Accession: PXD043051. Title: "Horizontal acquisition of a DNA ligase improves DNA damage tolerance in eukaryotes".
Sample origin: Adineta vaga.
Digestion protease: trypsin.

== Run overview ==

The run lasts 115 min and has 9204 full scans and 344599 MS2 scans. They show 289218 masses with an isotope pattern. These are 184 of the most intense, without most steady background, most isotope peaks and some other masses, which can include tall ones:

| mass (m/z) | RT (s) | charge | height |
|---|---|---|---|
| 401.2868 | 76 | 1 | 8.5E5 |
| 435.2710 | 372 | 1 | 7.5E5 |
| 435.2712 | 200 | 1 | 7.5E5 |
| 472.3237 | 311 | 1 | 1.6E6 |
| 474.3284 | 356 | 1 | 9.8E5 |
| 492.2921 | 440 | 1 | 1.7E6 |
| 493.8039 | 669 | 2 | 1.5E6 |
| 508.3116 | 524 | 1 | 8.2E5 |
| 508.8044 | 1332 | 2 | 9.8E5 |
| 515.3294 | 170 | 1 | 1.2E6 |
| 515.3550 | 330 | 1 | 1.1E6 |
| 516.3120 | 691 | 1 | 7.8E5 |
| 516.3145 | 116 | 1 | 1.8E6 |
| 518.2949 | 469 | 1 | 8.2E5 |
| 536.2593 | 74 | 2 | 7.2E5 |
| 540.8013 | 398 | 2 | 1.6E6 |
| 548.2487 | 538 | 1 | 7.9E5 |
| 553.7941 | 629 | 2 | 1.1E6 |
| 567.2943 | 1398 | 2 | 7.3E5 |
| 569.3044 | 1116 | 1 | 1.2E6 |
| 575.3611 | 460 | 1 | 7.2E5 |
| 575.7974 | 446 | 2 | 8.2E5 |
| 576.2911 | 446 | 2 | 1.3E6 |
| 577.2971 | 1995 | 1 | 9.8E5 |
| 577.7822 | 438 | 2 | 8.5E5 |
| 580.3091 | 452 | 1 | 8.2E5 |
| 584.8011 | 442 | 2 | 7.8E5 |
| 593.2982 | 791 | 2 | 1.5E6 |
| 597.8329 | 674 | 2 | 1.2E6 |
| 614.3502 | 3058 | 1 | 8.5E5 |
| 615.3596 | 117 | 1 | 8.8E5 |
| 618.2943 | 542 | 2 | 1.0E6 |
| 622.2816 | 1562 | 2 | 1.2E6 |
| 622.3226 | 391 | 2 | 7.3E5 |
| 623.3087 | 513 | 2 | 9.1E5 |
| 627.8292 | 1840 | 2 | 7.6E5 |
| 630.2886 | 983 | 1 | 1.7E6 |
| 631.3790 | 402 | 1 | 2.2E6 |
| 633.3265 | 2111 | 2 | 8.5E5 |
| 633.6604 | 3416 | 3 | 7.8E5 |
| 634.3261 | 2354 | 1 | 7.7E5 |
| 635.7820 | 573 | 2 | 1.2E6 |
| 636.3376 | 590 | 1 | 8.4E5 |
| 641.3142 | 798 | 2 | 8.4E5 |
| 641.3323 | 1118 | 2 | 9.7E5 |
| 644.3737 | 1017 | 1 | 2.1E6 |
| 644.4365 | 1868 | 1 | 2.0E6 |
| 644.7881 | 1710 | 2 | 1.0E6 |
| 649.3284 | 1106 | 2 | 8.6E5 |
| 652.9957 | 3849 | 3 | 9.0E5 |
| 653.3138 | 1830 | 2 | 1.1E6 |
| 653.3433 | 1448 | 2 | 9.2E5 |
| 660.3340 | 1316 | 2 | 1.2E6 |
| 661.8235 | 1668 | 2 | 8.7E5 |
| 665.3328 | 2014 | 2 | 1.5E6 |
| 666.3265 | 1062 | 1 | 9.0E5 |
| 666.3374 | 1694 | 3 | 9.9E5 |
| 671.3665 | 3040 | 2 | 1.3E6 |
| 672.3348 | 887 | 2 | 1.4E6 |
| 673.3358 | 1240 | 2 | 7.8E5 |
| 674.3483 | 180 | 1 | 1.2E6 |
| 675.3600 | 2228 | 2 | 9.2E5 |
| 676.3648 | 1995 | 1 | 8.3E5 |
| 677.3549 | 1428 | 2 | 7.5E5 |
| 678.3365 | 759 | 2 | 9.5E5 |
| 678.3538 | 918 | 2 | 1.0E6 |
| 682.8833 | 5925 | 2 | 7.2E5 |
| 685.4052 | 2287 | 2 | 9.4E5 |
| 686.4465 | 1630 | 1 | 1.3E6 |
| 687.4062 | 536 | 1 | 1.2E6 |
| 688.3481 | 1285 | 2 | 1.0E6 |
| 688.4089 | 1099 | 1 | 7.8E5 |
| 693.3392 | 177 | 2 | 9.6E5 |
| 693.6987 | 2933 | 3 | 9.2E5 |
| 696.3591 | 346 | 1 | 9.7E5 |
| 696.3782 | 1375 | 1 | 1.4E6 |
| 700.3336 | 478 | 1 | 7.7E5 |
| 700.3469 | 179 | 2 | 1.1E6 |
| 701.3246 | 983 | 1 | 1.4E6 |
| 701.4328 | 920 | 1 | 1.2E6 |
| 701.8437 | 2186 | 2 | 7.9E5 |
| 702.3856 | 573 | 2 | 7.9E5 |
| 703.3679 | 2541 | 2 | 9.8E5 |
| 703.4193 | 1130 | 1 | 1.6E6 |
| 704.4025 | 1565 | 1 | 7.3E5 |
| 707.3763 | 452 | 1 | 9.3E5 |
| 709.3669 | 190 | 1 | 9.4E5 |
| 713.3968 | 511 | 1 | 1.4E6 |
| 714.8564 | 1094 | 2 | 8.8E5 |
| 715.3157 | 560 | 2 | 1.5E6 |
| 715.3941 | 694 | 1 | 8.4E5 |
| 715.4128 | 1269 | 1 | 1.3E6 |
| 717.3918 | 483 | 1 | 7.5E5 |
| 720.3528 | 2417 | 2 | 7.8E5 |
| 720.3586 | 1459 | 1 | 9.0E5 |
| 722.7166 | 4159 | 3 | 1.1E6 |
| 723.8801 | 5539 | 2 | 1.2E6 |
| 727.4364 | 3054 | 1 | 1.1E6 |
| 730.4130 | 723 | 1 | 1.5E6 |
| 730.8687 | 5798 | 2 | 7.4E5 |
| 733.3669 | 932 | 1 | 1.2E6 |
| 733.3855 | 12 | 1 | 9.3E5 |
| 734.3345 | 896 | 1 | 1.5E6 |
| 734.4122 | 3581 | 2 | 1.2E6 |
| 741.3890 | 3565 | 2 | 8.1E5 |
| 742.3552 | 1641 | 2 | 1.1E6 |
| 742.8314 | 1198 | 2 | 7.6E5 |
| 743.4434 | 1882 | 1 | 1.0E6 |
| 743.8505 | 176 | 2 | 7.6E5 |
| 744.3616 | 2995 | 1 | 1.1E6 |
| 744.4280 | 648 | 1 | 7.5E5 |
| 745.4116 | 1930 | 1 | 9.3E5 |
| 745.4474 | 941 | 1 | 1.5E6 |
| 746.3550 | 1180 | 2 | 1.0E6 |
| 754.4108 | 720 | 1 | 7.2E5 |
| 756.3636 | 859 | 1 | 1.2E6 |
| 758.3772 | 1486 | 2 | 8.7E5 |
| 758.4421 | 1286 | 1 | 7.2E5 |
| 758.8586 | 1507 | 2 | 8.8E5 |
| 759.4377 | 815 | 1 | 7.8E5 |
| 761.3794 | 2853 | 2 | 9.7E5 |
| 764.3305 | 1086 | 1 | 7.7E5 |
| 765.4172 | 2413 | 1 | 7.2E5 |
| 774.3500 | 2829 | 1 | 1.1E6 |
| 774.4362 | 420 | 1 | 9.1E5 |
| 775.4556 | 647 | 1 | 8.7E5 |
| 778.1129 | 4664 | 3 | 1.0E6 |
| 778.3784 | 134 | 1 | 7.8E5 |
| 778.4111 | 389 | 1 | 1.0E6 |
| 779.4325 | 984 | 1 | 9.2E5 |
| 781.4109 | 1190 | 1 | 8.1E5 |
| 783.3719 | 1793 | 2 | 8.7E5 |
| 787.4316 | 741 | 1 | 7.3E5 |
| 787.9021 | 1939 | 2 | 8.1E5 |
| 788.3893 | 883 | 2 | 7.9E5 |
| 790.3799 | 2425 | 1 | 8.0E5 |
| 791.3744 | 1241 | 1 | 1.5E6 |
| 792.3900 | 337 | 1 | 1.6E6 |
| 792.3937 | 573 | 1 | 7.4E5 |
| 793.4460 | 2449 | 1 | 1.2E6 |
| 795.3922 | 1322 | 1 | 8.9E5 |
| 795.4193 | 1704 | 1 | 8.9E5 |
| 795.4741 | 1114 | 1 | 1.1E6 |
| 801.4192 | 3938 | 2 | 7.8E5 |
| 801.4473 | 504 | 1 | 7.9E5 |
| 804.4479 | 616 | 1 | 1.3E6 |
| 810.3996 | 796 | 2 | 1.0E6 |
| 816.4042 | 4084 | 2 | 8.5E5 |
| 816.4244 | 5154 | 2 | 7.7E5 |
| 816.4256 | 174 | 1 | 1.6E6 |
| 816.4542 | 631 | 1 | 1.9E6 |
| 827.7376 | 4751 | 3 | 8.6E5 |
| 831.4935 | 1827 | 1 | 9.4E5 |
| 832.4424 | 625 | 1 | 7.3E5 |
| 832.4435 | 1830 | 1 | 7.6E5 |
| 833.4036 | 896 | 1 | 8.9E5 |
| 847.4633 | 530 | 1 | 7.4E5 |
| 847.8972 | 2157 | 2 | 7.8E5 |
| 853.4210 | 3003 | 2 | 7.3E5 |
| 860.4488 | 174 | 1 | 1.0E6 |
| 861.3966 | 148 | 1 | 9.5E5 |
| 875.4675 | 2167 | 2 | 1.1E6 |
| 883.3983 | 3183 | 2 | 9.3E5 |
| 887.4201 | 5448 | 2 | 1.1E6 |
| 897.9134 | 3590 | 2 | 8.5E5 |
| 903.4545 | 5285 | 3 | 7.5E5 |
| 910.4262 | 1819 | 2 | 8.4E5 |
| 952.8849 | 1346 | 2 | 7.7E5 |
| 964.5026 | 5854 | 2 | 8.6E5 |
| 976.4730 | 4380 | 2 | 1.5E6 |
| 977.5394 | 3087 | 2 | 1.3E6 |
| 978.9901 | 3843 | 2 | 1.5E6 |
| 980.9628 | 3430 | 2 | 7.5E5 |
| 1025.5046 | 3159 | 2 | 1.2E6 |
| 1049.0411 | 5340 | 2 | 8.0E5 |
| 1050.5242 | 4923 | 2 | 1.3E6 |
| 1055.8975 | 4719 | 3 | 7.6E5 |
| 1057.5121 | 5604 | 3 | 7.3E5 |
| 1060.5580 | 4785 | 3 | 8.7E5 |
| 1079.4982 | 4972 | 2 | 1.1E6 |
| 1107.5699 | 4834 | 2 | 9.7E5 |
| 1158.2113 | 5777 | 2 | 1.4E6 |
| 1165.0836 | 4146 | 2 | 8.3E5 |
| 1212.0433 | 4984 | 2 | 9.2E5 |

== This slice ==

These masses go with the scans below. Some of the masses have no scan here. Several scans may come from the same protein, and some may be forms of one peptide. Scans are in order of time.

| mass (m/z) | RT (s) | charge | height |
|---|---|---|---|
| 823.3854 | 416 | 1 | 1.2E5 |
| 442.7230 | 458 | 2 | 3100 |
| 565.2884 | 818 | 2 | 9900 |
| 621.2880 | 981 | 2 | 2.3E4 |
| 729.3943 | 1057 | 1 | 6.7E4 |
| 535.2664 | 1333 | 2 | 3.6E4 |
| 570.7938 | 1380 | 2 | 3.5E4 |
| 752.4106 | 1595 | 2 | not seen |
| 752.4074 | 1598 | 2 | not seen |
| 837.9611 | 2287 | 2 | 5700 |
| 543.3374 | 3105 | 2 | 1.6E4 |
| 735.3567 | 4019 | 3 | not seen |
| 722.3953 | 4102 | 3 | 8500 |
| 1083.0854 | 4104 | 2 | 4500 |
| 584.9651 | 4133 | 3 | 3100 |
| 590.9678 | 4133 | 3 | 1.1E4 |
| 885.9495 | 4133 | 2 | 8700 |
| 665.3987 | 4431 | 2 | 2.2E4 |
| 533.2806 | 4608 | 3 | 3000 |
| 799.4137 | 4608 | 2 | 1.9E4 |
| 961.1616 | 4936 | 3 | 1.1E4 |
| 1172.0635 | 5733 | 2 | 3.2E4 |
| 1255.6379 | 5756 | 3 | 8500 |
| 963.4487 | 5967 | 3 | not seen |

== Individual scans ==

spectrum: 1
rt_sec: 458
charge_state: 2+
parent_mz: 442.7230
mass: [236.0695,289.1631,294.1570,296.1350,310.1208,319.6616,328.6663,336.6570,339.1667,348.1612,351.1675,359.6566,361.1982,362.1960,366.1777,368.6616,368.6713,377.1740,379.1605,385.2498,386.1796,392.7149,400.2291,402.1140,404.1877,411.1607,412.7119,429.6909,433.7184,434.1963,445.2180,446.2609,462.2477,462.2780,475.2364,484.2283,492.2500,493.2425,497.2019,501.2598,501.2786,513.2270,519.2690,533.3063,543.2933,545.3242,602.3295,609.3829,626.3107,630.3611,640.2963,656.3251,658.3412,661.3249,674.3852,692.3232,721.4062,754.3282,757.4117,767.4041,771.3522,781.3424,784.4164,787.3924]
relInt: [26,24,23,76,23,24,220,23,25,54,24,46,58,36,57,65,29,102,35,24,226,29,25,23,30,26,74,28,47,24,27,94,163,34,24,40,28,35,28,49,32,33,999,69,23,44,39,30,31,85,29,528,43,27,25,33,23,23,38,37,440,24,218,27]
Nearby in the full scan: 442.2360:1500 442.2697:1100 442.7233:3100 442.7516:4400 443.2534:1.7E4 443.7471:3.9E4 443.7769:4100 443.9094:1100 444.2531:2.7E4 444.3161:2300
Top candidate: IDHGTWR
Est. probability: 95%
Other contenders: none
Ions assigned:
- internal HGT, 296.1350
- y5-H2O++, 319.6616
- y5++, 328.6663
- y2, 361.1982
- b3, 366.1777
- y6-H2O++, 377.1740
- y6++, 386.1796
- internal DHGT, 411.1607
- p-H2O++, 433.7184
- y3-NH3, 445.2180
- y3, 462.2477
- y4-H2O, 501.2598
- y4, 519.2690
- y5, 656.3251
- y6-NH3, 754.3282
- y6, 771.3522

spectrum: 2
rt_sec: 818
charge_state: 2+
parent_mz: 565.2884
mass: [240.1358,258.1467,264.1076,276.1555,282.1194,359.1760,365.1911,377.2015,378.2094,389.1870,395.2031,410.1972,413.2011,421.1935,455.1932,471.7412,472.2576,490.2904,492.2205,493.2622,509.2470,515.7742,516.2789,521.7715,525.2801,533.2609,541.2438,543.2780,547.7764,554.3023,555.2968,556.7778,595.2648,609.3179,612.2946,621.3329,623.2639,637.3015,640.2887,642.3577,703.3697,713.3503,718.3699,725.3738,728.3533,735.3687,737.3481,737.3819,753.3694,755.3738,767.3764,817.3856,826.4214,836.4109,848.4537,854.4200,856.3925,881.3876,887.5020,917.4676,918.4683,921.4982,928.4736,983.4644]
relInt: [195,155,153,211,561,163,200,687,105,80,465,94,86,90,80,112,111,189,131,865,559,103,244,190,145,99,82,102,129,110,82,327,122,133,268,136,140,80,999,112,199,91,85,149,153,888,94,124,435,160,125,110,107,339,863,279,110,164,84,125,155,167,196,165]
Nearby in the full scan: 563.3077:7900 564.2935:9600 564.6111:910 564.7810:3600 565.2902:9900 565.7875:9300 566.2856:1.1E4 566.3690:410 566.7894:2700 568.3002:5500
Top candidate: SGHLNLMTEK
Est. probability: 70%
Other contenders: SGHLNMLTEK 30%
Two adjacent residues could be the other way round.
Ions assigned, assuming the first:
- y2-H2O, 258.1467
- b3-H2O, 264.1076
- y2, 276.1555
- b3, 282.1194
- internal NLM, 359.1760
- internal HLN, 365.1911
- y3, 377.2015
- b4, 395.2031
- internal LNLM, 472.2576
- b5-NH3, 492.2205
- y8++, 493.2622
- b5, 509.2470
- y9++, 521.7715
- p-NH3++, 556.7778
- y5, 621.3329
- a7, 725.3738
- y6, 735.3687
- b7, 753.3694
- a8, 826.4214
- b8-H2O, 836.4109
- y7, 848.4537
- b8, 854.4200
- b9, 983.4644

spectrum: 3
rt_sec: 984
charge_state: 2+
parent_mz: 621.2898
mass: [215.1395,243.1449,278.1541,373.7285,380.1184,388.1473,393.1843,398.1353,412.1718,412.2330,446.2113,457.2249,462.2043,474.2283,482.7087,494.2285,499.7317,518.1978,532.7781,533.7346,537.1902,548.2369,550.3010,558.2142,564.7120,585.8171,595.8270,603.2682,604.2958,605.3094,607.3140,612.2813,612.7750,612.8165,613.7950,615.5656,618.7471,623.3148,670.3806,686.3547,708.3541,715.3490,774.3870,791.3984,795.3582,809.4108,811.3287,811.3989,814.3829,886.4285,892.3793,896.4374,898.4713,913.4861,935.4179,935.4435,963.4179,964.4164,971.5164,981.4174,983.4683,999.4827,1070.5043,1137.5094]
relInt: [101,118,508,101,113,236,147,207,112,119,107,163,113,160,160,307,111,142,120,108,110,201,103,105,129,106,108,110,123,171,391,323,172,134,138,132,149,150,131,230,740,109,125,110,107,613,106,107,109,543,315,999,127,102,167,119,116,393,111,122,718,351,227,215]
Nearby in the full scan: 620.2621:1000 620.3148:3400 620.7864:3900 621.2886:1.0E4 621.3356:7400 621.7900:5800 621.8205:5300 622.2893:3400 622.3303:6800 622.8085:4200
Top candidate: NGSSSTTITDMK
Est. probability: 99%
Other contenders: none
Ions assigned:
- internal TI, 215.1395
- y2, 278.1541
- y3, 393.1843
- y4, 494.2285
- y5, 607.3140
- p-H2O++, 612.2813
- p-NH3++, 612.7750
- y6, 708.3541
- y7-H2O, 791.3984
- y7, 809.4108
- y8, 896.4374
- b10, 964.4164
- y9, 983.4683
- y10, 1070.5043

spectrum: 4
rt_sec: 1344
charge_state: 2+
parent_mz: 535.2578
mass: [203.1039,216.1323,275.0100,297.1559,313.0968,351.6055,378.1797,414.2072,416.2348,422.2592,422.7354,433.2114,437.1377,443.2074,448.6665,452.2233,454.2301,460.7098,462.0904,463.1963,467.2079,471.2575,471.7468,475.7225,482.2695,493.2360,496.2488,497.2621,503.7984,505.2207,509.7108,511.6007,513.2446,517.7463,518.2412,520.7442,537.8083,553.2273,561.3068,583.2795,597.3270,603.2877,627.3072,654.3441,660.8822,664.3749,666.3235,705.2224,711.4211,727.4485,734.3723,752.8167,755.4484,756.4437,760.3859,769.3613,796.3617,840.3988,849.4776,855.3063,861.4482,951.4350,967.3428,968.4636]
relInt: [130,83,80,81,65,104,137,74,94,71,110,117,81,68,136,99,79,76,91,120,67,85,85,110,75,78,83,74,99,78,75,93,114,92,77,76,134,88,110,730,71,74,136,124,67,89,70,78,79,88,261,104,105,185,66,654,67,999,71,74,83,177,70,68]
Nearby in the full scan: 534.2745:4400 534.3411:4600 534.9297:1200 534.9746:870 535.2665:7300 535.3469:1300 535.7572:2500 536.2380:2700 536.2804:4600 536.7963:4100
Top candidate: TQAWSTYGR
Est. probability: 95%
Other contenders: none
Ions assigned:
- y3-NH3, 378.1797
- y8-H2O++, 475.7225
- y4, 496.2488
- y5, 583.2795
- y6, 769.3613
- y7, 840.3988
- y8-NH3, 951.4350
- y8, 968.4636

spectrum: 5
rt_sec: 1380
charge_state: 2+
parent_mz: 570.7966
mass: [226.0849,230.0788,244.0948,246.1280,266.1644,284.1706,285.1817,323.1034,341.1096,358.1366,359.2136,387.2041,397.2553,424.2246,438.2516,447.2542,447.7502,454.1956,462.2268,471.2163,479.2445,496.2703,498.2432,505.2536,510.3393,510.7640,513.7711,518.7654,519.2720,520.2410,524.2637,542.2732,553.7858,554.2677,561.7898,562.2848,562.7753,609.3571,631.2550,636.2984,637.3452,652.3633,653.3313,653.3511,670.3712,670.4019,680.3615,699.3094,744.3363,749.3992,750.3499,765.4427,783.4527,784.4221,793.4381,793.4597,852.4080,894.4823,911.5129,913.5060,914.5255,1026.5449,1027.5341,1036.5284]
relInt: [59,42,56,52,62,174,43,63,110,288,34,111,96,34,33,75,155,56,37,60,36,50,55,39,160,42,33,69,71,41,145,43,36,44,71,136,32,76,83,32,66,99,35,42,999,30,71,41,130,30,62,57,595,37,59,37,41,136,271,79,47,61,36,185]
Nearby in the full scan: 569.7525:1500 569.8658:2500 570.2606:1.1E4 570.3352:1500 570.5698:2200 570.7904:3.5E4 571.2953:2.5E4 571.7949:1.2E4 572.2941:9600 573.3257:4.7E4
Top candidate: NDQIC[Carbamidomethyl]LIHK
Est. probability: 99%
Other contenders: none
Ions assigned:
- b2, 230.0788
- internal DQ, 244.0948
- y2, 284.1706
- b3-NH3, 341.1096
- b3, 358.1366
- internal IC[Carbamidomethyl]L, 387.2041
- y3, 397.2553
- y7-NH3++, 447.7502
- b4-NH3, 454.1956
- b4, 471.2163
- y8-NH3++, 505.2536
- y4, 510.3393
- y8++, 513.7711
- internal C[Carbamidomethyl]LIH, 524.2637
- p-H2O++, 561.7898
- p-NH3++, 562.2848
- b5, 631.2550
- y5-NH3, 653.3511
- y5, 670.3712
- b6, 744.3363
- y6, 783.4527
- y7-NH3, 894.4823
- y7, 911.5129
- y8, 1026.5449

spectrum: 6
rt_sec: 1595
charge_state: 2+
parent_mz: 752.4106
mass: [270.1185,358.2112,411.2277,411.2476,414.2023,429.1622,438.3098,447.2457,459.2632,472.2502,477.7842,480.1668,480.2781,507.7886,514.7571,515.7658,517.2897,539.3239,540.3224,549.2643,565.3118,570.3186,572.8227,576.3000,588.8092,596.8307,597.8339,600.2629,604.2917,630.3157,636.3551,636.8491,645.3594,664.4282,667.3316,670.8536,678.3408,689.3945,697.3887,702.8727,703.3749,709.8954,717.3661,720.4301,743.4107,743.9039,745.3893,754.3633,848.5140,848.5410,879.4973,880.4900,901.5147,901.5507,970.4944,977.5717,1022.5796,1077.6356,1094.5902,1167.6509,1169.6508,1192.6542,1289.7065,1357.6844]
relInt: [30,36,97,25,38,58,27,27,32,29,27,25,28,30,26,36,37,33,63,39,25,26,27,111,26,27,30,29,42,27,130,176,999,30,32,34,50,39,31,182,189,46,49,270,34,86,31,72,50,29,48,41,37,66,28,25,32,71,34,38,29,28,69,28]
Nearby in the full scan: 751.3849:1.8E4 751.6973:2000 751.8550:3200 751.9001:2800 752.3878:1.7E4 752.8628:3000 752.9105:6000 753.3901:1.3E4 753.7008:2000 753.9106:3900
Top candidate: VDPDTQKPLVYTK
Est. probability: 99%
Other contenders: none
Ions assigned:
- internal TQK, 358.2112
- y3, 411.2277
- internal DPDT, 429.1622
- internal KPLV, 438.3098
- y8-NH3++, 480.2781
- y9++, 539.3239
- y10++, 596.8307
- y11-H2O++, 636.3551
- y11-NH3++, 636.8491
- y11++, 645.3594
- b12-NH3++, 670.8536
- y12++, 702.8727
- y12++ M+1, 703.3749
- y6, 720.4301
- p-H2O++, 743.4107
- p-NH3++, 743.9039
- y7, 848.5140
- y9, 1077.6356
- y10, 1192.6542
- y11, 1289.7065
- b12, 1357.6844

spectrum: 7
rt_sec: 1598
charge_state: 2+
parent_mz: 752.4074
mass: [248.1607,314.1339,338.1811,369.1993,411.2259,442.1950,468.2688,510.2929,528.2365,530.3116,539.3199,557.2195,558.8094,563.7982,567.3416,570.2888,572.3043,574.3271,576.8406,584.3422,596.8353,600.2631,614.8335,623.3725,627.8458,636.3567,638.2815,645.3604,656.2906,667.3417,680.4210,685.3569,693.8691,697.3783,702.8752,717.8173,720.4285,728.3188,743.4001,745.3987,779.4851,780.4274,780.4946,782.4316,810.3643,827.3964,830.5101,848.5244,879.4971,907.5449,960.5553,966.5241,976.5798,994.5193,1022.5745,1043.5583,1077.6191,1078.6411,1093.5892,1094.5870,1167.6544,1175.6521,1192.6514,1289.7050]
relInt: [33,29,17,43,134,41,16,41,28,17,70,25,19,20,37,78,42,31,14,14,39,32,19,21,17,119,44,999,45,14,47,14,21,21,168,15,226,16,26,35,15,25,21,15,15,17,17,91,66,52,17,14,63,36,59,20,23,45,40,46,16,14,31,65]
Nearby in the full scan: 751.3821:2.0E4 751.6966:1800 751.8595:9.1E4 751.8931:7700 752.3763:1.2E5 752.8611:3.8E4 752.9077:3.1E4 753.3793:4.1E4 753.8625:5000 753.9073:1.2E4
Same precursor as scan 6 and at about the same time. The peaks in common include scan 6's y7, y9, y9++, y10, y10++, y11, y11++ and y12++.
Top candidate: VDPDTQKPLVYTK
Est. probability: 99%
Other contenders: none
Ions assigned:
- y2, 248.1607
- internal PDT, 314.1339
- y3, 411.2259
- internal PDTQ, 442.1950
- y4, 510.2929
- b5, 528.2365
- y9-H2O++, 530.3116
- y9++, 539.3199
- internal PDTQK, 570.2888
- internal PLVYT, 574.3271
- y10++, 596.8353
- y5, 623.3725
- y11-H2O++, 636.3567
- b6-H2O, 638.2815
- y11++, 645.3604
- b6, 656.2906
- internal PDTQKP, 667.3417
- y12-H2O++, 693.8691
- y12++, 702.8752
- y6, 720.4285
- p-H2O++, 743.4001
- y7-H2O, 830.5101
- y7, 848.5244
- a9, 966.5241
- y8, 976.5798
- b9, 994.5193
- y9, 1077.6191
- b10, 1093.5892
- b10 M+1, 1094.5870
- y10-NH3, 1175.6521
- y10, 1192.6514
- y11, 1289.7050

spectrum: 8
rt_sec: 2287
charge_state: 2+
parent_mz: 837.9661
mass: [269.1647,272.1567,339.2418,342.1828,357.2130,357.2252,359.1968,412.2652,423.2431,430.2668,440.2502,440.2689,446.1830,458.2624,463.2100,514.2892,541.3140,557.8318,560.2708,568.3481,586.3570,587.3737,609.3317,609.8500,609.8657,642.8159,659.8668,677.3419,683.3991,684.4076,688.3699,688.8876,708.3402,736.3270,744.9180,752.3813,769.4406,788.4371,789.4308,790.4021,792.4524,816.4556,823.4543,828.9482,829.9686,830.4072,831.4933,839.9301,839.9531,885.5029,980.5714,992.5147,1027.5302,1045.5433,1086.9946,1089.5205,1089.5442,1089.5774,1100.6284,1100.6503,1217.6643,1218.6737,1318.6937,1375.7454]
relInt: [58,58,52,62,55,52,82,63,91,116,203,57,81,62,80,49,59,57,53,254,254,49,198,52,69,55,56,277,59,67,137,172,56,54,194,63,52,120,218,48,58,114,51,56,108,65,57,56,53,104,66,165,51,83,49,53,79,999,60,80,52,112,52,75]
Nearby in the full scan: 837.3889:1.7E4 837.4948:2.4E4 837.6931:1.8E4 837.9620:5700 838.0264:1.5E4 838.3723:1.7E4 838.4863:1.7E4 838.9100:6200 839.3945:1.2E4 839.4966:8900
Top candidate: VSLGTKPTTLTVC[Propionamide]QR
Est. probability: 70%
Other contenders: none
Ions assigned:
- b4, 357.2130
- a5, 430.2668
- b5-H2O, 440.2502
- b5, 458.2624
- internal PTTLT, 514.2892
- b11-H2O++, 541.3140
- b6-H2O, 568.3481
- b6, 586.3570
- y10++, 609.3317
- y11++, 659.8668
- y5, 677.3419
- b7, 683.3991
- y12++, 688.3699
- y13++, 744.9180
- y14++, 788.4371
- p-H2O++, 828.9482
- b9, 885.5029
- b10-H2O, 980.5714
- y8, 992.5147
- y9, 1089.5774
- y10, 1217.6643
- y11, 1318.6937
- y12, 1375.7454

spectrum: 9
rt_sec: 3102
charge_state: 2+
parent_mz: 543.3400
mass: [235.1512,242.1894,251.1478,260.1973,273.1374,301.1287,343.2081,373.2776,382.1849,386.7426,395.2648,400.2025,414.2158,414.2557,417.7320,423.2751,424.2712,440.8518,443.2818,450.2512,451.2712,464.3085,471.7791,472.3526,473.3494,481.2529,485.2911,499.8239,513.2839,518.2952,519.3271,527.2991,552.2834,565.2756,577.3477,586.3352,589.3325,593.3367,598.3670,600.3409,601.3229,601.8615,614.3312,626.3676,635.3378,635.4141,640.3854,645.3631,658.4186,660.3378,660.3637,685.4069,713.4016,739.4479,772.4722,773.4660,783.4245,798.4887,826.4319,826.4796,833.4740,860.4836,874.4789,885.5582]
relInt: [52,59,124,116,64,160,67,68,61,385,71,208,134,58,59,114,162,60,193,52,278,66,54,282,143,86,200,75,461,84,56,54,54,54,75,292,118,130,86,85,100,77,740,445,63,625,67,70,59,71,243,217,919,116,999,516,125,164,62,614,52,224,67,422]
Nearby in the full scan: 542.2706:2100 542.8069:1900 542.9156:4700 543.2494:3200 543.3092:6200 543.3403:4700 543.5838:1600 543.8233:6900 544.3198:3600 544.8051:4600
Top candidate: SLLHYVLLK
Est. probability: 65%
Other contenders: SILHYVLLK 30%
I/L variants: identical fragment masses.
Ions assigned, assuming the first:
- y2, 260.1973
- internal HY-CO, 273.1374
- internal HY, 301.1287
- y3, 373.2776
- y6++, 386.7426
- internal LHY, 414.2158
- a4, 423.2751
- y7++, 443.2818
- b4, 451.2712
- y4, 472.3526
- y8++, 499.8239
- internal LHYV, 513.2839
- internal LLHY, 527.2991
- a5, 586.3352
- b5, 614.3312
- y5, 635.4141
- a6, 685.4069
- b6, 713.4016
- y6, 772.4722
- a7, 798.4887
- b7, 826.4796
- y7, 885.5582

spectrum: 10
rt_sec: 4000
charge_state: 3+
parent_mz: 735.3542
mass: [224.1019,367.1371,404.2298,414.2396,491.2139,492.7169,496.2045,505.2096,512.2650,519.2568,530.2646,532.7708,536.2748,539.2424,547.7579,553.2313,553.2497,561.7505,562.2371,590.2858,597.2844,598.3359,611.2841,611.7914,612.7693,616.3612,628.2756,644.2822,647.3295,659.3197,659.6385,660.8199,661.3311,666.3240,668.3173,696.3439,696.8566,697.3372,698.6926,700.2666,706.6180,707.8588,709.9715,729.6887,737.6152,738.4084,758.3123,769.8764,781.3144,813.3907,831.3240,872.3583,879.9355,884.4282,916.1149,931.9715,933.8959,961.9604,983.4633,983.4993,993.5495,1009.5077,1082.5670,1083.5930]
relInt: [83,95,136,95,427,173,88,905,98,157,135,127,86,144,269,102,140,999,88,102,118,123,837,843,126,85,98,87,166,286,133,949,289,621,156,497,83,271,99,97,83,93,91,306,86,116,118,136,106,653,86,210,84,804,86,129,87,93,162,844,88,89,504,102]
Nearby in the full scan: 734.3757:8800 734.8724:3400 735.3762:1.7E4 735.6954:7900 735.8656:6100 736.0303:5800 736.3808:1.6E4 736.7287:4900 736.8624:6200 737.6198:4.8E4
Top candidate: IDNHYDNHLVVAFFDQTR
Est. probability: 99%
Other contenders: none
Ions assigned:
- internal DNH, 367.1371
- y3, 404.2298
- b8-H2O++, 496.2045
- b8++, 505.2096
- y4, 519.2568
- b9-NH3++, 553.2313
- b9++, 561.7505
- y10++, 598.3359
- b10++, 611.2841
- b10++ M+1, 611.7914
- y16+++, 659.3197
- b11++, 660.8199
- y5, 666.3240
- b12++, 696.3439
- p-NH3+++, 729.6887
- b6, 758.3123
- b13++, 769.8764
- y6, 813.3907
- b7, 872.3583
- y7, 884.4282
- y8, 983.4993
- y9, 1082.5670

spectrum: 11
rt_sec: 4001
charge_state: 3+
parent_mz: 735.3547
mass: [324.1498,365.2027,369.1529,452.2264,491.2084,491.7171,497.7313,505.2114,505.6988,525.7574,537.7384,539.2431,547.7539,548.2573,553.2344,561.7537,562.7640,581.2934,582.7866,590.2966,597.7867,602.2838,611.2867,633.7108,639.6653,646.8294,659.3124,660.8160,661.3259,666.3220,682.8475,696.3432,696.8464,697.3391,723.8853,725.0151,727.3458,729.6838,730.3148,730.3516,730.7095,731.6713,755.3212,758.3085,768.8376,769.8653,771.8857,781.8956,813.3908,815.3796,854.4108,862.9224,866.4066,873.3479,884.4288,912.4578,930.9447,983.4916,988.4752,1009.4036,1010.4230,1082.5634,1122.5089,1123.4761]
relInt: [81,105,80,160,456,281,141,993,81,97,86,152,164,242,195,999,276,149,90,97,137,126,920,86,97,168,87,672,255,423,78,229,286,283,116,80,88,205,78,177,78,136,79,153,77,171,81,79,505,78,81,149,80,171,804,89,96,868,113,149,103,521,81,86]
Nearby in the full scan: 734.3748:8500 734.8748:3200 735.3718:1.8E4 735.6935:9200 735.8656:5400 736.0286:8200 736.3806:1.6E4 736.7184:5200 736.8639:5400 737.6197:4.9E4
Same precursor as scan 10 and at about the same time. The peaks in common include scan 10's b11++, b12++, b13++, y5, y6, y7, y8 and y9.
Top candidate: IDNHYDNHLVVAFFDQTR
Est. probability: 99%
Other contenders: none
Ions assigned:
- b8++, 505.2114
- b9-NH3++, 553.2344
- b9++, 561.7537
- b10-H2O++, 602.2838
- b10++, 611.2867
- b11++, 660.8160
- y5, 666.3220
- b12++, 696.3432
- b12++ M+1, 696.8464
- y12++, 723.8853
- p-NH3+++, 729.6838
- a6, 730.3148
- b6, 758.3085
- b13++, 769.8653
- y6, 813.3908
- y14-NH3++, 854.4108
- y14++, 862.9224
- y7-H2O, 866.4066
- y7, 884.4288
- y8, 983.4916
- y16++, 988.4752
- b8, 1009.4036
- y9, 1082.5634
- b9, 1122.5089

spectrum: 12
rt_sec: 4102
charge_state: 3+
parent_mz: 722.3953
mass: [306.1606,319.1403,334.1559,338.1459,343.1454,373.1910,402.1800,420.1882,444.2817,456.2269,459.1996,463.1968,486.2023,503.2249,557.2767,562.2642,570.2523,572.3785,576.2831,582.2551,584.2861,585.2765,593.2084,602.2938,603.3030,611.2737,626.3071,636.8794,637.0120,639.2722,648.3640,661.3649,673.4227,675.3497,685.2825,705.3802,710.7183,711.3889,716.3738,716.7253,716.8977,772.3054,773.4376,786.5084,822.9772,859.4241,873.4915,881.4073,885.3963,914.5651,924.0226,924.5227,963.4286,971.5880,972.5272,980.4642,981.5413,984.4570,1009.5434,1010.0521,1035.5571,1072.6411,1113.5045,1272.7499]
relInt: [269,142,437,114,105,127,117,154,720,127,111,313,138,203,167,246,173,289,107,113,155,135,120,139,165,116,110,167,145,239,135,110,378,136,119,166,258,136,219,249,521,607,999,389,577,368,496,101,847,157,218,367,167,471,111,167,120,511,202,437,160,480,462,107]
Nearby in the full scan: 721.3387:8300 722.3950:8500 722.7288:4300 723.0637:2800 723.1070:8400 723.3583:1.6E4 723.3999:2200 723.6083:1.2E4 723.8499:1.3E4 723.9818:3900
Top candidate: FGNTTVIC[Carbamidomethyl]SITGQLTKPSLK
Est. probability: 99%
Other contenders: none
Ions assigned:
- b3, 319.1403
- internal VIC[Carbamidomethyl], 373.1910
- b4-H2O, 402.1800
- b4, 420.1882
- y4, 444.2817
- b5-H2O, 503.2249
- y5, 572.3785
- b6-H2O, 602.2938
- y12++, 636.8794
- y6, 673.4227
- b7-NH3, 716.3738
- p-NH3+++, 716.7253
- y13++, 716.8977
- y14++, 773.4376
- y7, 786.5084
- y15++, 822.9772
- y16++, 873.4915
- y8, 914.5651
- y17++, 924.0226
- y17++ M+1, 924.5227
- b9-NH3, 963.4286
- y9, 971.5880
- y18-NH3++, 972.5272
- b9, 980.4642
- y19++, 1009.5434
- y19++ M+1, 1010.0521
- y10, 1072.6411
- y12, 1272.7499

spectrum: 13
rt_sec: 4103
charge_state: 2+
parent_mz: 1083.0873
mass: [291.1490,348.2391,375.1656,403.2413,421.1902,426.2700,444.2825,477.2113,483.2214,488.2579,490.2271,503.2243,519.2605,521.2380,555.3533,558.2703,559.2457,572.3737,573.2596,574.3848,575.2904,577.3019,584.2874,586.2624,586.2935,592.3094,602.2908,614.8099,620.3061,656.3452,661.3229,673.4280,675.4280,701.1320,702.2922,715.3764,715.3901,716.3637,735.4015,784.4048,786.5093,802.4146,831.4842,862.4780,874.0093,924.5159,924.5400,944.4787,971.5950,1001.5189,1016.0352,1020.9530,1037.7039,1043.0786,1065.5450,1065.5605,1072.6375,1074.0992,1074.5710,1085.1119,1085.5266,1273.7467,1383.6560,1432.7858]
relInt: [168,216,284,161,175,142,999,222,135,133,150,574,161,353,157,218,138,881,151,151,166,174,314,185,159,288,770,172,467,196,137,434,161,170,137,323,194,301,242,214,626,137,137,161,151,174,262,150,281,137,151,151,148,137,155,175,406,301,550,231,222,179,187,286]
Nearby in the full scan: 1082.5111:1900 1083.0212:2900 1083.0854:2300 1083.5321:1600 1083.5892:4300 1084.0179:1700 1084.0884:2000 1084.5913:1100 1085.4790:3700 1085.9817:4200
Same neutral mass as scan 12, in a different charge state and at about the same time. The peaks in common include that scan's y4, y5, y6, y7, y9 and y10.
Top candidate: FGNTTVIC[Carbamidomethyl]SITGQLTKPSLK
Est. probability: 90%
Other contenders: none
Ions assigned:
- a3, 291.1490
- y4-H2O, 426.2700
- y4, 444.2825
- b5-H2O, 503.2243
- b5, 521.2380
- y5-NH3, 555.3533
- y5, 572.3737
- a6, 592.3094
- b6-H2O, 602.2908
- b6, 620.3061
- y6, 673.4280
- b7-H2O, 715.3764
- b7-NH3, 716.3637
- y7, 786.5093
- b18-H2O++, 944.4787
- y9, 971.5950
- b19-NH3++, 1001.5189
- y10, 1072.6375
- p-NH3++, 1074.5710
- y13, 1432.7858

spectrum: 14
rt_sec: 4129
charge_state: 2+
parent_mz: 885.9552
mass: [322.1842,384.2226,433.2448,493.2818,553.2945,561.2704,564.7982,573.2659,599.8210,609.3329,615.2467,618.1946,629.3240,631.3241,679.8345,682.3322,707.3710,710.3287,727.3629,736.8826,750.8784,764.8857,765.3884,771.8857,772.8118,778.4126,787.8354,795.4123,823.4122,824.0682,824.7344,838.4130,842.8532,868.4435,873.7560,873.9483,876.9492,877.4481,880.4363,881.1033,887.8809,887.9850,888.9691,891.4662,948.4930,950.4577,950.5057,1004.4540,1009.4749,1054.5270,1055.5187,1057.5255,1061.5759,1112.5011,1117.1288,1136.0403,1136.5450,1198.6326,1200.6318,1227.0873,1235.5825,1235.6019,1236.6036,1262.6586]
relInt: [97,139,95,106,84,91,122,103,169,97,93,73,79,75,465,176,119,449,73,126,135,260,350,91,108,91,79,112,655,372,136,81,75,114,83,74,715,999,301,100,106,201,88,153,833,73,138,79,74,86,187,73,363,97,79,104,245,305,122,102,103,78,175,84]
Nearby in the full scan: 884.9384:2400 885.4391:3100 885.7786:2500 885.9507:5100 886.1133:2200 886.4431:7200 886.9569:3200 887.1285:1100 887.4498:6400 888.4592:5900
Top candidate: ELGLC[Carbamidomethyl]HLGENINVFR
Est. probability: 99%
Other contenders: none
Ions assigned:
- y2, 322.1842
- b5, 573.2659
- y10++, 599.8210
- y11++, 679.8345
- a6, 682.3322
- b6, 710.3287
- y12-H2O++, 727.3629
- y13++, 764.8857
- y13++ M+1, 765.3884
- a7, 795.4123
- b7, 823.4122
- p-H2O++, 876.9492
- p-NH3++, 877.4481
- b8, 880.4363
- y7, 891.4662
- y8, 948.4930
- b9, 1009.4749
- y9, 1061.5759
- y10, 1198.6326
- b11, 1236.6036

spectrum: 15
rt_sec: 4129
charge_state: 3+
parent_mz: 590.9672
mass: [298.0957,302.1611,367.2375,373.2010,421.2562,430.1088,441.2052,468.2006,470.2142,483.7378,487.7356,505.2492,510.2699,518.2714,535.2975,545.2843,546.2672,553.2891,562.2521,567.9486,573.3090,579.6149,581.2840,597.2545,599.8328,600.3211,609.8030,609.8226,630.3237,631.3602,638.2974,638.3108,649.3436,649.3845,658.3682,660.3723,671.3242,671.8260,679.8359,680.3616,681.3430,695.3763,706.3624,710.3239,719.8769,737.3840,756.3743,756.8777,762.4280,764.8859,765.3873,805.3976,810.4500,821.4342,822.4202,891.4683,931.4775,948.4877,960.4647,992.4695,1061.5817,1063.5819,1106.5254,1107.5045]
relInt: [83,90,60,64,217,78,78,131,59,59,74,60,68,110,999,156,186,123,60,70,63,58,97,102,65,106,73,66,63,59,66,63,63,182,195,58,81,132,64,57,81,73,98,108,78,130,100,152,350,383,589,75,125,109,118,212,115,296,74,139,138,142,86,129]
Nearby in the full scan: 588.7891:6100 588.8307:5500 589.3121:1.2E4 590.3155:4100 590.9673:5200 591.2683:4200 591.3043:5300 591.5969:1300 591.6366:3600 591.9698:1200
Same neutral mass as scan 14, in a different charge state and at about the same time. The peaks in common include scan 14's b6, y7, y8, y9, y11++ and y13++.
Top candidate: ELGLC[Carbamidomethyl]HLGENINVFR
Est. probability: 99%
Other contenders: none
Ions assigned:
- internal C[Carbamidomethyl]H, 298.0957
- y6-NH3++, 373.2010
- y3, 421.2562
- internal GLC[Carbamidomethyl]H, 468.2006
- b9++, 505.2492
- y4-NH3, 518.2714
- y4, 535.2975
- b11-H2O++, 609.8030
- y5-NH3, 631.3602
- y11-NH3++, 671.3242
- y11-NH3++ M+1, 671.8260
- y11++, 679.8359
- b6, 710.3239
- y13-NH3++, 756.3743
- y13-NH3++ M+1, 756.8777
- y6, 762.4280
- y13++, 764.8859
- y13++ M+1, 765.3873
- b7-H2O, 805.3976
- y14++, 821.4342
- y7, 891.4683
- y8-NH3, 931.4775
- y8, 948.4877
- y9, 1061.5817

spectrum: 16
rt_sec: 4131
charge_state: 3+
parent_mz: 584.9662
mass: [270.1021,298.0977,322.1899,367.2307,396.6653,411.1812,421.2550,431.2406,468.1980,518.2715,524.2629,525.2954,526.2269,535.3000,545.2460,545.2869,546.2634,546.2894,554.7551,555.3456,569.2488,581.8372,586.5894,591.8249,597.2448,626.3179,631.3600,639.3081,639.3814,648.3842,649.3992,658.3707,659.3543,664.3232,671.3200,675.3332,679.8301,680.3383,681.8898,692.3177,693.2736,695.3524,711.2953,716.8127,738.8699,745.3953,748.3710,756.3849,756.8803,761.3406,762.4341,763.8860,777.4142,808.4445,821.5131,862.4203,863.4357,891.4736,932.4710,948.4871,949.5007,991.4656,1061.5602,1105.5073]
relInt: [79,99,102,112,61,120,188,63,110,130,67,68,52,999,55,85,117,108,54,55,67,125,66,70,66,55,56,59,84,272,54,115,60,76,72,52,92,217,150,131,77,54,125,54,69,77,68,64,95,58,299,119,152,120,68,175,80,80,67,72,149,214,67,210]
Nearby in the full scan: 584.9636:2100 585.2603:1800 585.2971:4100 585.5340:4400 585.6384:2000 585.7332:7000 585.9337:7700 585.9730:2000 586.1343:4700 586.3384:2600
Relative to scan 15, this peptide measures about 18.00 Da lighter. Shared peaks include scan 15's y3, y4, y6, y7, y8, y9 and y11++. Shifted by that mass: that scan's b6 to 692.3177.
Top candidate: [Glu->pyro-Glu]-ELGLC[Carbamidomethyl]HLGENINVFR
Est. probability: 70%
Other contenders: none
Ions assigned:
- internal C[Carbamidomethyl]H-CO, 270.1021
- internal C[Carbamidomethyl]H, 298.0977
- y2, 322.1899
- internal LC[Carbamidomethyl]H, 411.1812
- y3, 421.2550
- y4-NH3, 518.2715
- internal LC[Carbamidomethyl]HL, 524.2629
- y4, 535.3000
- y5-NH3, 631.3600
- y5, 648.3842
- a6, 664.3232
- y11-NH3++, 671.3200
- y11++, 679.8301
- b6, 692.3177
- y6-NH3, 745.3953
- y13-NH3++, 756.3849
- y13-NH3++ M+1, 756.8803
- y6, 762.4341
- b8, 862.4203
- y7, 891.4736
- y8, 948.4871
- b9, 991.4656
- y9, 1061.5602
- b10, 1105.5073

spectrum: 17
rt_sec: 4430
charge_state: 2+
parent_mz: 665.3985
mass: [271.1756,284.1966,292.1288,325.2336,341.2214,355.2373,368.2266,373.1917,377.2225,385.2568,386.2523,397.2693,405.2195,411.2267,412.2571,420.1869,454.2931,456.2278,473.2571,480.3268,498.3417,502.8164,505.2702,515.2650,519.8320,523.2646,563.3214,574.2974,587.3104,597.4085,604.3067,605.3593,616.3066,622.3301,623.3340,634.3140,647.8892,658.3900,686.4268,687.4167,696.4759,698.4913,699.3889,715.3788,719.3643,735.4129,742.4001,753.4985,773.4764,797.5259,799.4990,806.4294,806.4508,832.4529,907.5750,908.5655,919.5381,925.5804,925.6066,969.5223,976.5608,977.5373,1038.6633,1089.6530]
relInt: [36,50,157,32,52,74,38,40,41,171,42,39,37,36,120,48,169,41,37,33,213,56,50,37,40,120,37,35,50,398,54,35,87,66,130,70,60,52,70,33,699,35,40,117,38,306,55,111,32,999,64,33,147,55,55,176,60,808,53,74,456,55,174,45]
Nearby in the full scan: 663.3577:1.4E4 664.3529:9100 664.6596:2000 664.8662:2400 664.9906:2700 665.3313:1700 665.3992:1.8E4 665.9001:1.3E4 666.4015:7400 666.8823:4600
Top candidate: SGFIQTVVLLPR
Est. probability: 99%
Other contenders: none
Ions assigned:
- b3, 292.1288
- y3-NH3, 368.2266
- y3, 385.2568
- b4, 405.2195
- y8-H2O++, 454.2931
- y4-H2O, 480.3268
- y4, 498.3417
- b5-H2O, 515.2650
- y9++, 519.8320
- y5, 597.4085
- b6-H2O, 616.3066
- b6, 634.3140
- y6, 696.4759
- b7-H2O, 715.3788
- y7, 797.5259
- b8, 832.4529
- y8-H2O, 907.5750
- y8-NH3, 908.5655
- y8, 925.5804
- y9, 1038.6633
Likely interfering peptide: GLAIGIALVQYGR [z=2] - b5 412.2571, y4 523.2646, y5 622.3301, y6 735.4129, y7 806.4508, y8 919.5381, y9 976.5608

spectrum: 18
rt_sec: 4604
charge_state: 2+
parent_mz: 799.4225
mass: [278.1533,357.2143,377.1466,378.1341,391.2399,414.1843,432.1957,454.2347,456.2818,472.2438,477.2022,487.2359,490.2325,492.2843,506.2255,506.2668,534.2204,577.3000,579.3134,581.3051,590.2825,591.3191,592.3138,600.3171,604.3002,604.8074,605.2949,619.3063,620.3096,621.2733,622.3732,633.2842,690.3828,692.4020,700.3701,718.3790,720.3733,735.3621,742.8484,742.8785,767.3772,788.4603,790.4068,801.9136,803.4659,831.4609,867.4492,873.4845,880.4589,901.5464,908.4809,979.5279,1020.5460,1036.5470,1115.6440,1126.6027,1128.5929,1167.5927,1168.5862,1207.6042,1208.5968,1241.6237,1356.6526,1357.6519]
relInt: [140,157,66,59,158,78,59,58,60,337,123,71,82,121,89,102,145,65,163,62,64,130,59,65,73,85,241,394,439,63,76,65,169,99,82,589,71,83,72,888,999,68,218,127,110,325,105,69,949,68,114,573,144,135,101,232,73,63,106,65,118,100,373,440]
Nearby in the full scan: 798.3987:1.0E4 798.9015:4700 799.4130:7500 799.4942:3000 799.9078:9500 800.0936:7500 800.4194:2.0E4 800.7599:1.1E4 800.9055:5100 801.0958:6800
Top candidate: IKDDFVLFNDLMK
Est. probability: 99%
Other contenders: none
Ions assigned:
- y2, 278.1533
- b3, 357.2143
- internal FND, 377.1466
- y3, 391.2399
- b4-H2O, 454.2347
- b4, 472.2438
- internal DDFV, 477.2022
- internal LFND, 490.2325
- internal KDDF, 506.2255
- y4, 506.2668
- a5, 591.3191
- b10++, 604.3002
- b10++ M+1, 604.8074
- b5, 619.3063
- y5, 620.3096
- a6, 690.3828
- b6-H2O, 700.3701
- b6, 718.3790
- y12++, 742.8785
- y6, 767.3772
- p-H2O++, 790.4068
- a7, 803.4659
- b7, 831.4609
- y7, 880.4589
- y8, 979.5279
- y9, 1126.6027
- b10, 1207.6042
- y10, 1241.6237
- y11, 1356.6526
- y11 M+1, 1357.6519
Likely interfering peptide: GC[Carbamidomethyl]TLMC[Carbamidomethyl]AILSPTFK [z=2] - b4 432.1957, y4 492.2843, y5 579.3134, y6 692.4020, y9 1036.5470, y10 1167.5927

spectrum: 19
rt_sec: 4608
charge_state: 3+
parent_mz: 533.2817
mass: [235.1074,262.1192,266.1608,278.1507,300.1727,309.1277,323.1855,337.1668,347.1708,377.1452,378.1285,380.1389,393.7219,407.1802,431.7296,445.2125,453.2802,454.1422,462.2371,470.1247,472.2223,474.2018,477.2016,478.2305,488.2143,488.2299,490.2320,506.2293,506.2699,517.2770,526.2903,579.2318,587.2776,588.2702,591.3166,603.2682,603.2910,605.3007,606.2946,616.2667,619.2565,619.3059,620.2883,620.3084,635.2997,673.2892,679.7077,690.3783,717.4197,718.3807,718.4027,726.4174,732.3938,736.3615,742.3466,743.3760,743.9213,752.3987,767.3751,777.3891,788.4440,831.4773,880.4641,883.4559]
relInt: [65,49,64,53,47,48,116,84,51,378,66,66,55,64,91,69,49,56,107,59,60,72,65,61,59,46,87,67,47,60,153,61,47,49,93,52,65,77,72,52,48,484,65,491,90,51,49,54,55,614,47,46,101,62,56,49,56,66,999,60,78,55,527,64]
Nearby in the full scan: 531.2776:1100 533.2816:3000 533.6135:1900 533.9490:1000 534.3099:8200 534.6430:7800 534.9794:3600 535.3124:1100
The same neutral mass as scan 18, in a different charge state and at about the same time. Shared peaks include that scan's b5, b6, b7, y2, y4, y5, y6 and y7.
Top candidate: IKDDFVLFNDLMK
Est. probability: 99%
Other contenders: none
Ions assigned:
- internal FN, 262.1192
- y2, 278.1507
- internal FND, 377.1452
- internal DDF, 378.1285
- y7-H2O++, 431.7296
- internal NDLM, 474.2018
- internal DDFV, 477.2016
- internal LFND, 490.2320
- internal KDDF, 506.2293
- y4, 506.2699
- a5, 591.3166
- y5-NH3, 603.2910
- b5, 619.3059
- y5, 620.3084
- b6, 718.3807
- y6, 767.3751
- b7, 831.4773
- y7, 880.4641

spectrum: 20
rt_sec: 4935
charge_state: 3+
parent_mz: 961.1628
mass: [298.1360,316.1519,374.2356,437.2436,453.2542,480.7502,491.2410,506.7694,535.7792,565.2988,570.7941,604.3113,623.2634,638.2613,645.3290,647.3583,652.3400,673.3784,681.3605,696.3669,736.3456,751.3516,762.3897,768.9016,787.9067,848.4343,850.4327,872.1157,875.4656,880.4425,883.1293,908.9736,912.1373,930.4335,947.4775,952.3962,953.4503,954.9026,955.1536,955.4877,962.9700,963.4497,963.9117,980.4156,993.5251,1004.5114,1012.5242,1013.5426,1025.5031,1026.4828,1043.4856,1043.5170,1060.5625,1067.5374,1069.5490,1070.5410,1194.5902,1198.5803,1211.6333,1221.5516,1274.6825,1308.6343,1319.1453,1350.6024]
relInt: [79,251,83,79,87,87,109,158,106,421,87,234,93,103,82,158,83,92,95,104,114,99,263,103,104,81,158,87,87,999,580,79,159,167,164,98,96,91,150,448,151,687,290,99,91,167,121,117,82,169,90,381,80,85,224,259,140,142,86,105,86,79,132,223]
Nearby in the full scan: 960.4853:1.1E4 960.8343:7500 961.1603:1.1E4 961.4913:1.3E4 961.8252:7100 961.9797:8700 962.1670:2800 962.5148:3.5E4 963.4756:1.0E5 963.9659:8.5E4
Top candidate: FSPQNHELIQLTQYLGHIDC[Carbamidomethyl]LQVK
Est. probability: 99%
Other contenders: none
Ions assigned:
- y3, 374.2356
- y8++, 506.7694
- b11-H2O++, 645.3290
- y5, 647.3583
- y6, 762.3897
- b13++, 768.9016
- y13++, 787.9067
- b14++, 850.4327
- y7, 875.4656
- y22+++, 883.1293
- y23+++, 912.1373
- b8, 953.4503
- p-H2O+++, 955.1536
- p-NH3+++, 955.4877
- y8, 1012.5242
- b18++, 1060.5625
- y9, 1069.5490
- b10, 1194.5902
- y20++, 1211.6333

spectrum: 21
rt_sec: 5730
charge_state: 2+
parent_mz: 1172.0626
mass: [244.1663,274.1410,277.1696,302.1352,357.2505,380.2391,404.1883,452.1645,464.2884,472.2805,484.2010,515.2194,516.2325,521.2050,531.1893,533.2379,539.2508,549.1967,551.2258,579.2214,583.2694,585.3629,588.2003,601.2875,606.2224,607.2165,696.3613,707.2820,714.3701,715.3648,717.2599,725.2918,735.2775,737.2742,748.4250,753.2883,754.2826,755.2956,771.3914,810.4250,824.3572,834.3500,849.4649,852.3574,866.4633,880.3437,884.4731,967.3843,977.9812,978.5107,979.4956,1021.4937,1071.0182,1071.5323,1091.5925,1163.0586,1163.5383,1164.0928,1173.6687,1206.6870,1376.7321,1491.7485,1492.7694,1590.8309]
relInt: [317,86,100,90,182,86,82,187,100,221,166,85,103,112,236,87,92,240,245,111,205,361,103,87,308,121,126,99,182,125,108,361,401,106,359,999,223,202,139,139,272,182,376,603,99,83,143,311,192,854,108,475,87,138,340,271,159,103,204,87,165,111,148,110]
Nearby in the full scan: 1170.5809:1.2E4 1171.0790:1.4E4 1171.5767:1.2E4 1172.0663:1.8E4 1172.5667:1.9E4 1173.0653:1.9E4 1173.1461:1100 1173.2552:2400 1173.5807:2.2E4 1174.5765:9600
Top candidate: SDVSC[Carbamidomethyl]GFVDGDLIETYLDLPK
Est. probability: 99%
Other contenders: none
Ions assigned:
- y2, 244.1663
- a3, 274.1410
- b3, 302.1352
- y3, 357.2505
- y4, 472.2805
- a5, 521.2050
- b5-H2O, 531.1893
- b5, 549.1967
- y5, 585.3629
- b6, 606.2224
- a7, 725.2918
- b7-H2O, 735.2775
- y6, 748.4250
- b7, 753.2883
- a8, 824.3572
- b8-H2O, 834.3500
- y7, 849.4649
- b8, 852.3574
- b9, 967.3843
- y17++, 977.9812
- y8, 978.5107
- y18++, 1021.4937
- y19++, 1071.0182
- y9, 1091.5925
- p-H2O++, 1163.0586
- p-NH3++, 1163.5383
- y12, 1376.7321
- y13, 1491.7485
- y14, 1590.8309

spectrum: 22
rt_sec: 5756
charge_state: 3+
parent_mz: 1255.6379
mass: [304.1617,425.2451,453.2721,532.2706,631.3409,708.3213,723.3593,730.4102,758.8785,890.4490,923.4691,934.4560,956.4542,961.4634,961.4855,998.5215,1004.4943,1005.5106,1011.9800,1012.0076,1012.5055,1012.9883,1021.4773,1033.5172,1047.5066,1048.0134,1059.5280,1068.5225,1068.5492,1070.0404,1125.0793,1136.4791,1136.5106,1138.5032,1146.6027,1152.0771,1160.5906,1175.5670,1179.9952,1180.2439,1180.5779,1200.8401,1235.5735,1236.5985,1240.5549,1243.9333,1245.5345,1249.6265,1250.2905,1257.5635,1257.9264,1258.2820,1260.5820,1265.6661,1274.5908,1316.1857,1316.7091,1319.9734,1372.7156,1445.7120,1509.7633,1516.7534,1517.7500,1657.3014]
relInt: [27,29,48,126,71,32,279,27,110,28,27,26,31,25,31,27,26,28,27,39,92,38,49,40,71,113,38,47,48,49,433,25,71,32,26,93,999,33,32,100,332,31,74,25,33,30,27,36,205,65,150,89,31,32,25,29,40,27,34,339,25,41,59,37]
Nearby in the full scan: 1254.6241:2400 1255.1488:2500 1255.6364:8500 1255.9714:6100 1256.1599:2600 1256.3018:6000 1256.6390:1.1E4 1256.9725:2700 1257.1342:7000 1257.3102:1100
Top candidate: LLPEPQNGSHLEILESYTNLAPIVDMC[Carbamidomethyl]VVDLER
Est. probability: 90%
Other contenders: none
Ions assigned:
- y2, 304.1617
- b4, 453.2721
- y4, 532.2706
- y5, 631.3409
- y12++, 723.3593
- y6, 730.4102
- y13++, 758.8785
- y7, 890.4490
- y17++, 1004.4943
- y8, 1021.4773
- y18++, 1048.0134
- b19-H2O++, 1059.5280
- b19++, 1068.5225
- b20++, 1125.0793
- y9, 1136.5106
- b21-NH3++, 1152.0771
- b21++, 1160.5906
- y31+++, 1180.2439
- y31+++ M+1, 1180.5779
- y10, 1235.5735
- p-H2O+++, 1249.6265
- b23++, 1265.6661
- b25++, 1372.7156
- y12, 1445.7120
- y13, 1516.7534
- y13 M+1, 1517.7500

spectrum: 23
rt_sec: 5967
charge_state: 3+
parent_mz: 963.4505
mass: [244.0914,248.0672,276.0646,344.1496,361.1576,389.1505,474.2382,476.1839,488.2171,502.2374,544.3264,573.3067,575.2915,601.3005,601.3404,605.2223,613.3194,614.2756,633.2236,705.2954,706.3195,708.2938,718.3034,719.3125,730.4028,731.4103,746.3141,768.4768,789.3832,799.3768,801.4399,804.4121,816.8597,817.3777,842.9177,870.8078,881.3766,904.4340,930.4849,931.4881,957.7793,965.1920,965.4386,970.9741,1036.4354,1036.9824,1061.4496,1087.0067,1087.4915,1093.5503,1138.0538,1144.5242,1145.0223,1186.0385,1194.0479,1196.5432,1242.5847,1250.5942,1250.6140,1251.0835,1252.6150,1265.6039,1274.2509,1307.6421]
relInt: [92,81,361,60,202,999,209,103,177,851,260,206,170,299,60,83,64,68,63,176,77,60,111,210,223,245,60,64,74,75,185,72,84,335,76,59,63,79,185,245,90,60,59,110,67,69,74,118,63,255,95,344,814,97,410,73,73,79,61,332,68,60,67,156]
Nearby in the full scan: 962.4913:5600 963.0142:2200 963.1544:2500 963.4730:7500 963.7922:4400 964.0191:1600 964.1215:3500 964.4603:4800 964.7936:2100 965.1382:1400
Top candidate: unknown

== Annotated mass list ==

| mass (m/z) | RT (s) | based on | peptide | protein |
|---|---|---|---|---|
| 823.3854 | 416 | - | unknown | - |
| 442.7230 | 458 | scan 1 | IDHGTWR | DNA damage-binding protein 1 (A0A818S5L9) |
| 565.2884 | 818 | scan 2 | SGHLNLMTEK (uncertain) | a variant or close relative of DNA damage-binding protein 1 (A0A818S5L9), if the peptide is right |
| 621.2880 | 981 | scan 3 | NGSSSTTITDMK | a variant or close relative of DNA damage-binding protein 1 (A0A818S5L9) |
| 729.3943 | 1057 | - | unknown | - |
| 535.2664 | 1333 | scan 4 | TQAWSTYGR | Ribosomal RNA-processing protein 43 (A0A814UZG3) |
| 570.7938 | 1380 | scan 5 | NDQIC[Carbamidomethyl]LIHK | Ribosomal RNA-processing protein 43 (A0A814UZG3) |
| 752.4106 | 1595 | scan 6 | VDPDTQKPLVYTK | Ribosomal RNA-processing protein 43 (A0A814UZG3) |
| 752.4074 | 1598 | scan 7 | VDPDTQKPLVYTK | Ribosomal RNA-processing protein 43 (A0A814UZG3) |
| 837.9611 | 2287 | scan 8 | VSLGTKPTTLTVC[Propionamide]QR (uncertain) | DNA damage-binding protein 1 (A0A818S5L9), if the peptide is right |
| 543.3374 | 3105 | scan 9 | SLLHYVLLK (I or L uncertain) | Ribosomal RNA-processing protein 43 (A0A814UZG3) |
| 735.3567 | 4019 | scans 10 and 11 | IDNHYDNHLVVAFFDQTR | DNA damage-binding protein 1 (A0A818S5L9) |
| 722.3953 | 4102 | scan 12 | FGNTTVIC[Carbamidomethyl]SITGQLTKPSLK | Ribosomal RNA-processing protein 43 (A0A814UZG3) |
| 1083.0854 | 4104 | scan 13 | FGNTTVIC[Carbamidomethyl]SITGQLTKPSLK | Ribosomal RNA-processing protein 43 (A0A814UZG3) |
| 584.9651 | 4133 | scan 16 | [Glu->pyro-Glu]-ELGLC[Carbamidomethyl]HLGENINVFR (uncertain) | DNA damage-binding protein 1 (A0A818S5L9), if the peptide is right |
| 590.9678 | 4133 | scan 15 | ELGLC[Carbamidomethyl]HLGENINVFR | DNA damage-binding protein 1 (A0A818S5L9) |
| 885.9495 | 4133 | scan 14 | ELGLC[Carbamidomethyl]HLGENINVFR | DNA damage-binding protein 1 (A0A818S5L9) |
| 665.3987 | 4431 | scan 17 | SGFIQTVVLLPR | Ribosomal RNA-processing protein 43 (A0A814UZG3) |
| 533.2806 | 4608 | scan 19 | IKDDFVLFNDLMK | DNA damage-binding protein 1 (A0A818S5L9) |
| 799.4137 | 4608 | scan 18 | IKDDFVLFNDLMK | DNA damage-binding protein 1 (A0A818S5L9) |
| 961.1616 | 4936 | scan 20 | FSPQNHELIQLTQYLGHIDC[Carbamidomethyl]LQVK | DNA damage-binding protein 1 (A0A818S5L9) |
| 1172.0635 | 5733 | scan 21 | SDVSC[Carbamidomethyl]GFVDGDLIETYLDLPK | DNA damage-binding protein 1 (A0A818S5L9) |
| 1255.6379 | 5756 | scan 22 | LLPEPQNGSHLEILESYTNLAPIVDMC[Carbamidomethyl]VVDLER | DNA damage-binding protein 1 (A0A818S5L9) |
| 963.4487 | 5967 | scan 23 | unknown | - |

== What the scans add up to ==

- Scans 1, 3, 10, 11, 14, 15, 18, 19, 20, 21 and 22: 8 peptides of DNA damage-binding protein 1 (OKA104_LOCUS9997, A0A818S5L9, Adineta steineri) or of its close relatives. Scans 2, 8 and 16 may belong here too.
- Scans 4, 5, 6, 7, 9, 12, 13 and 17: 6 peptides of Ribosomal RNA-processing protein 43 (EDS130_LOCUS10642, A0A814UZG3, Adineta ricciae). These scans cover residues 60-79, 83-103, 179-191 and 234-251 of its 284 residues.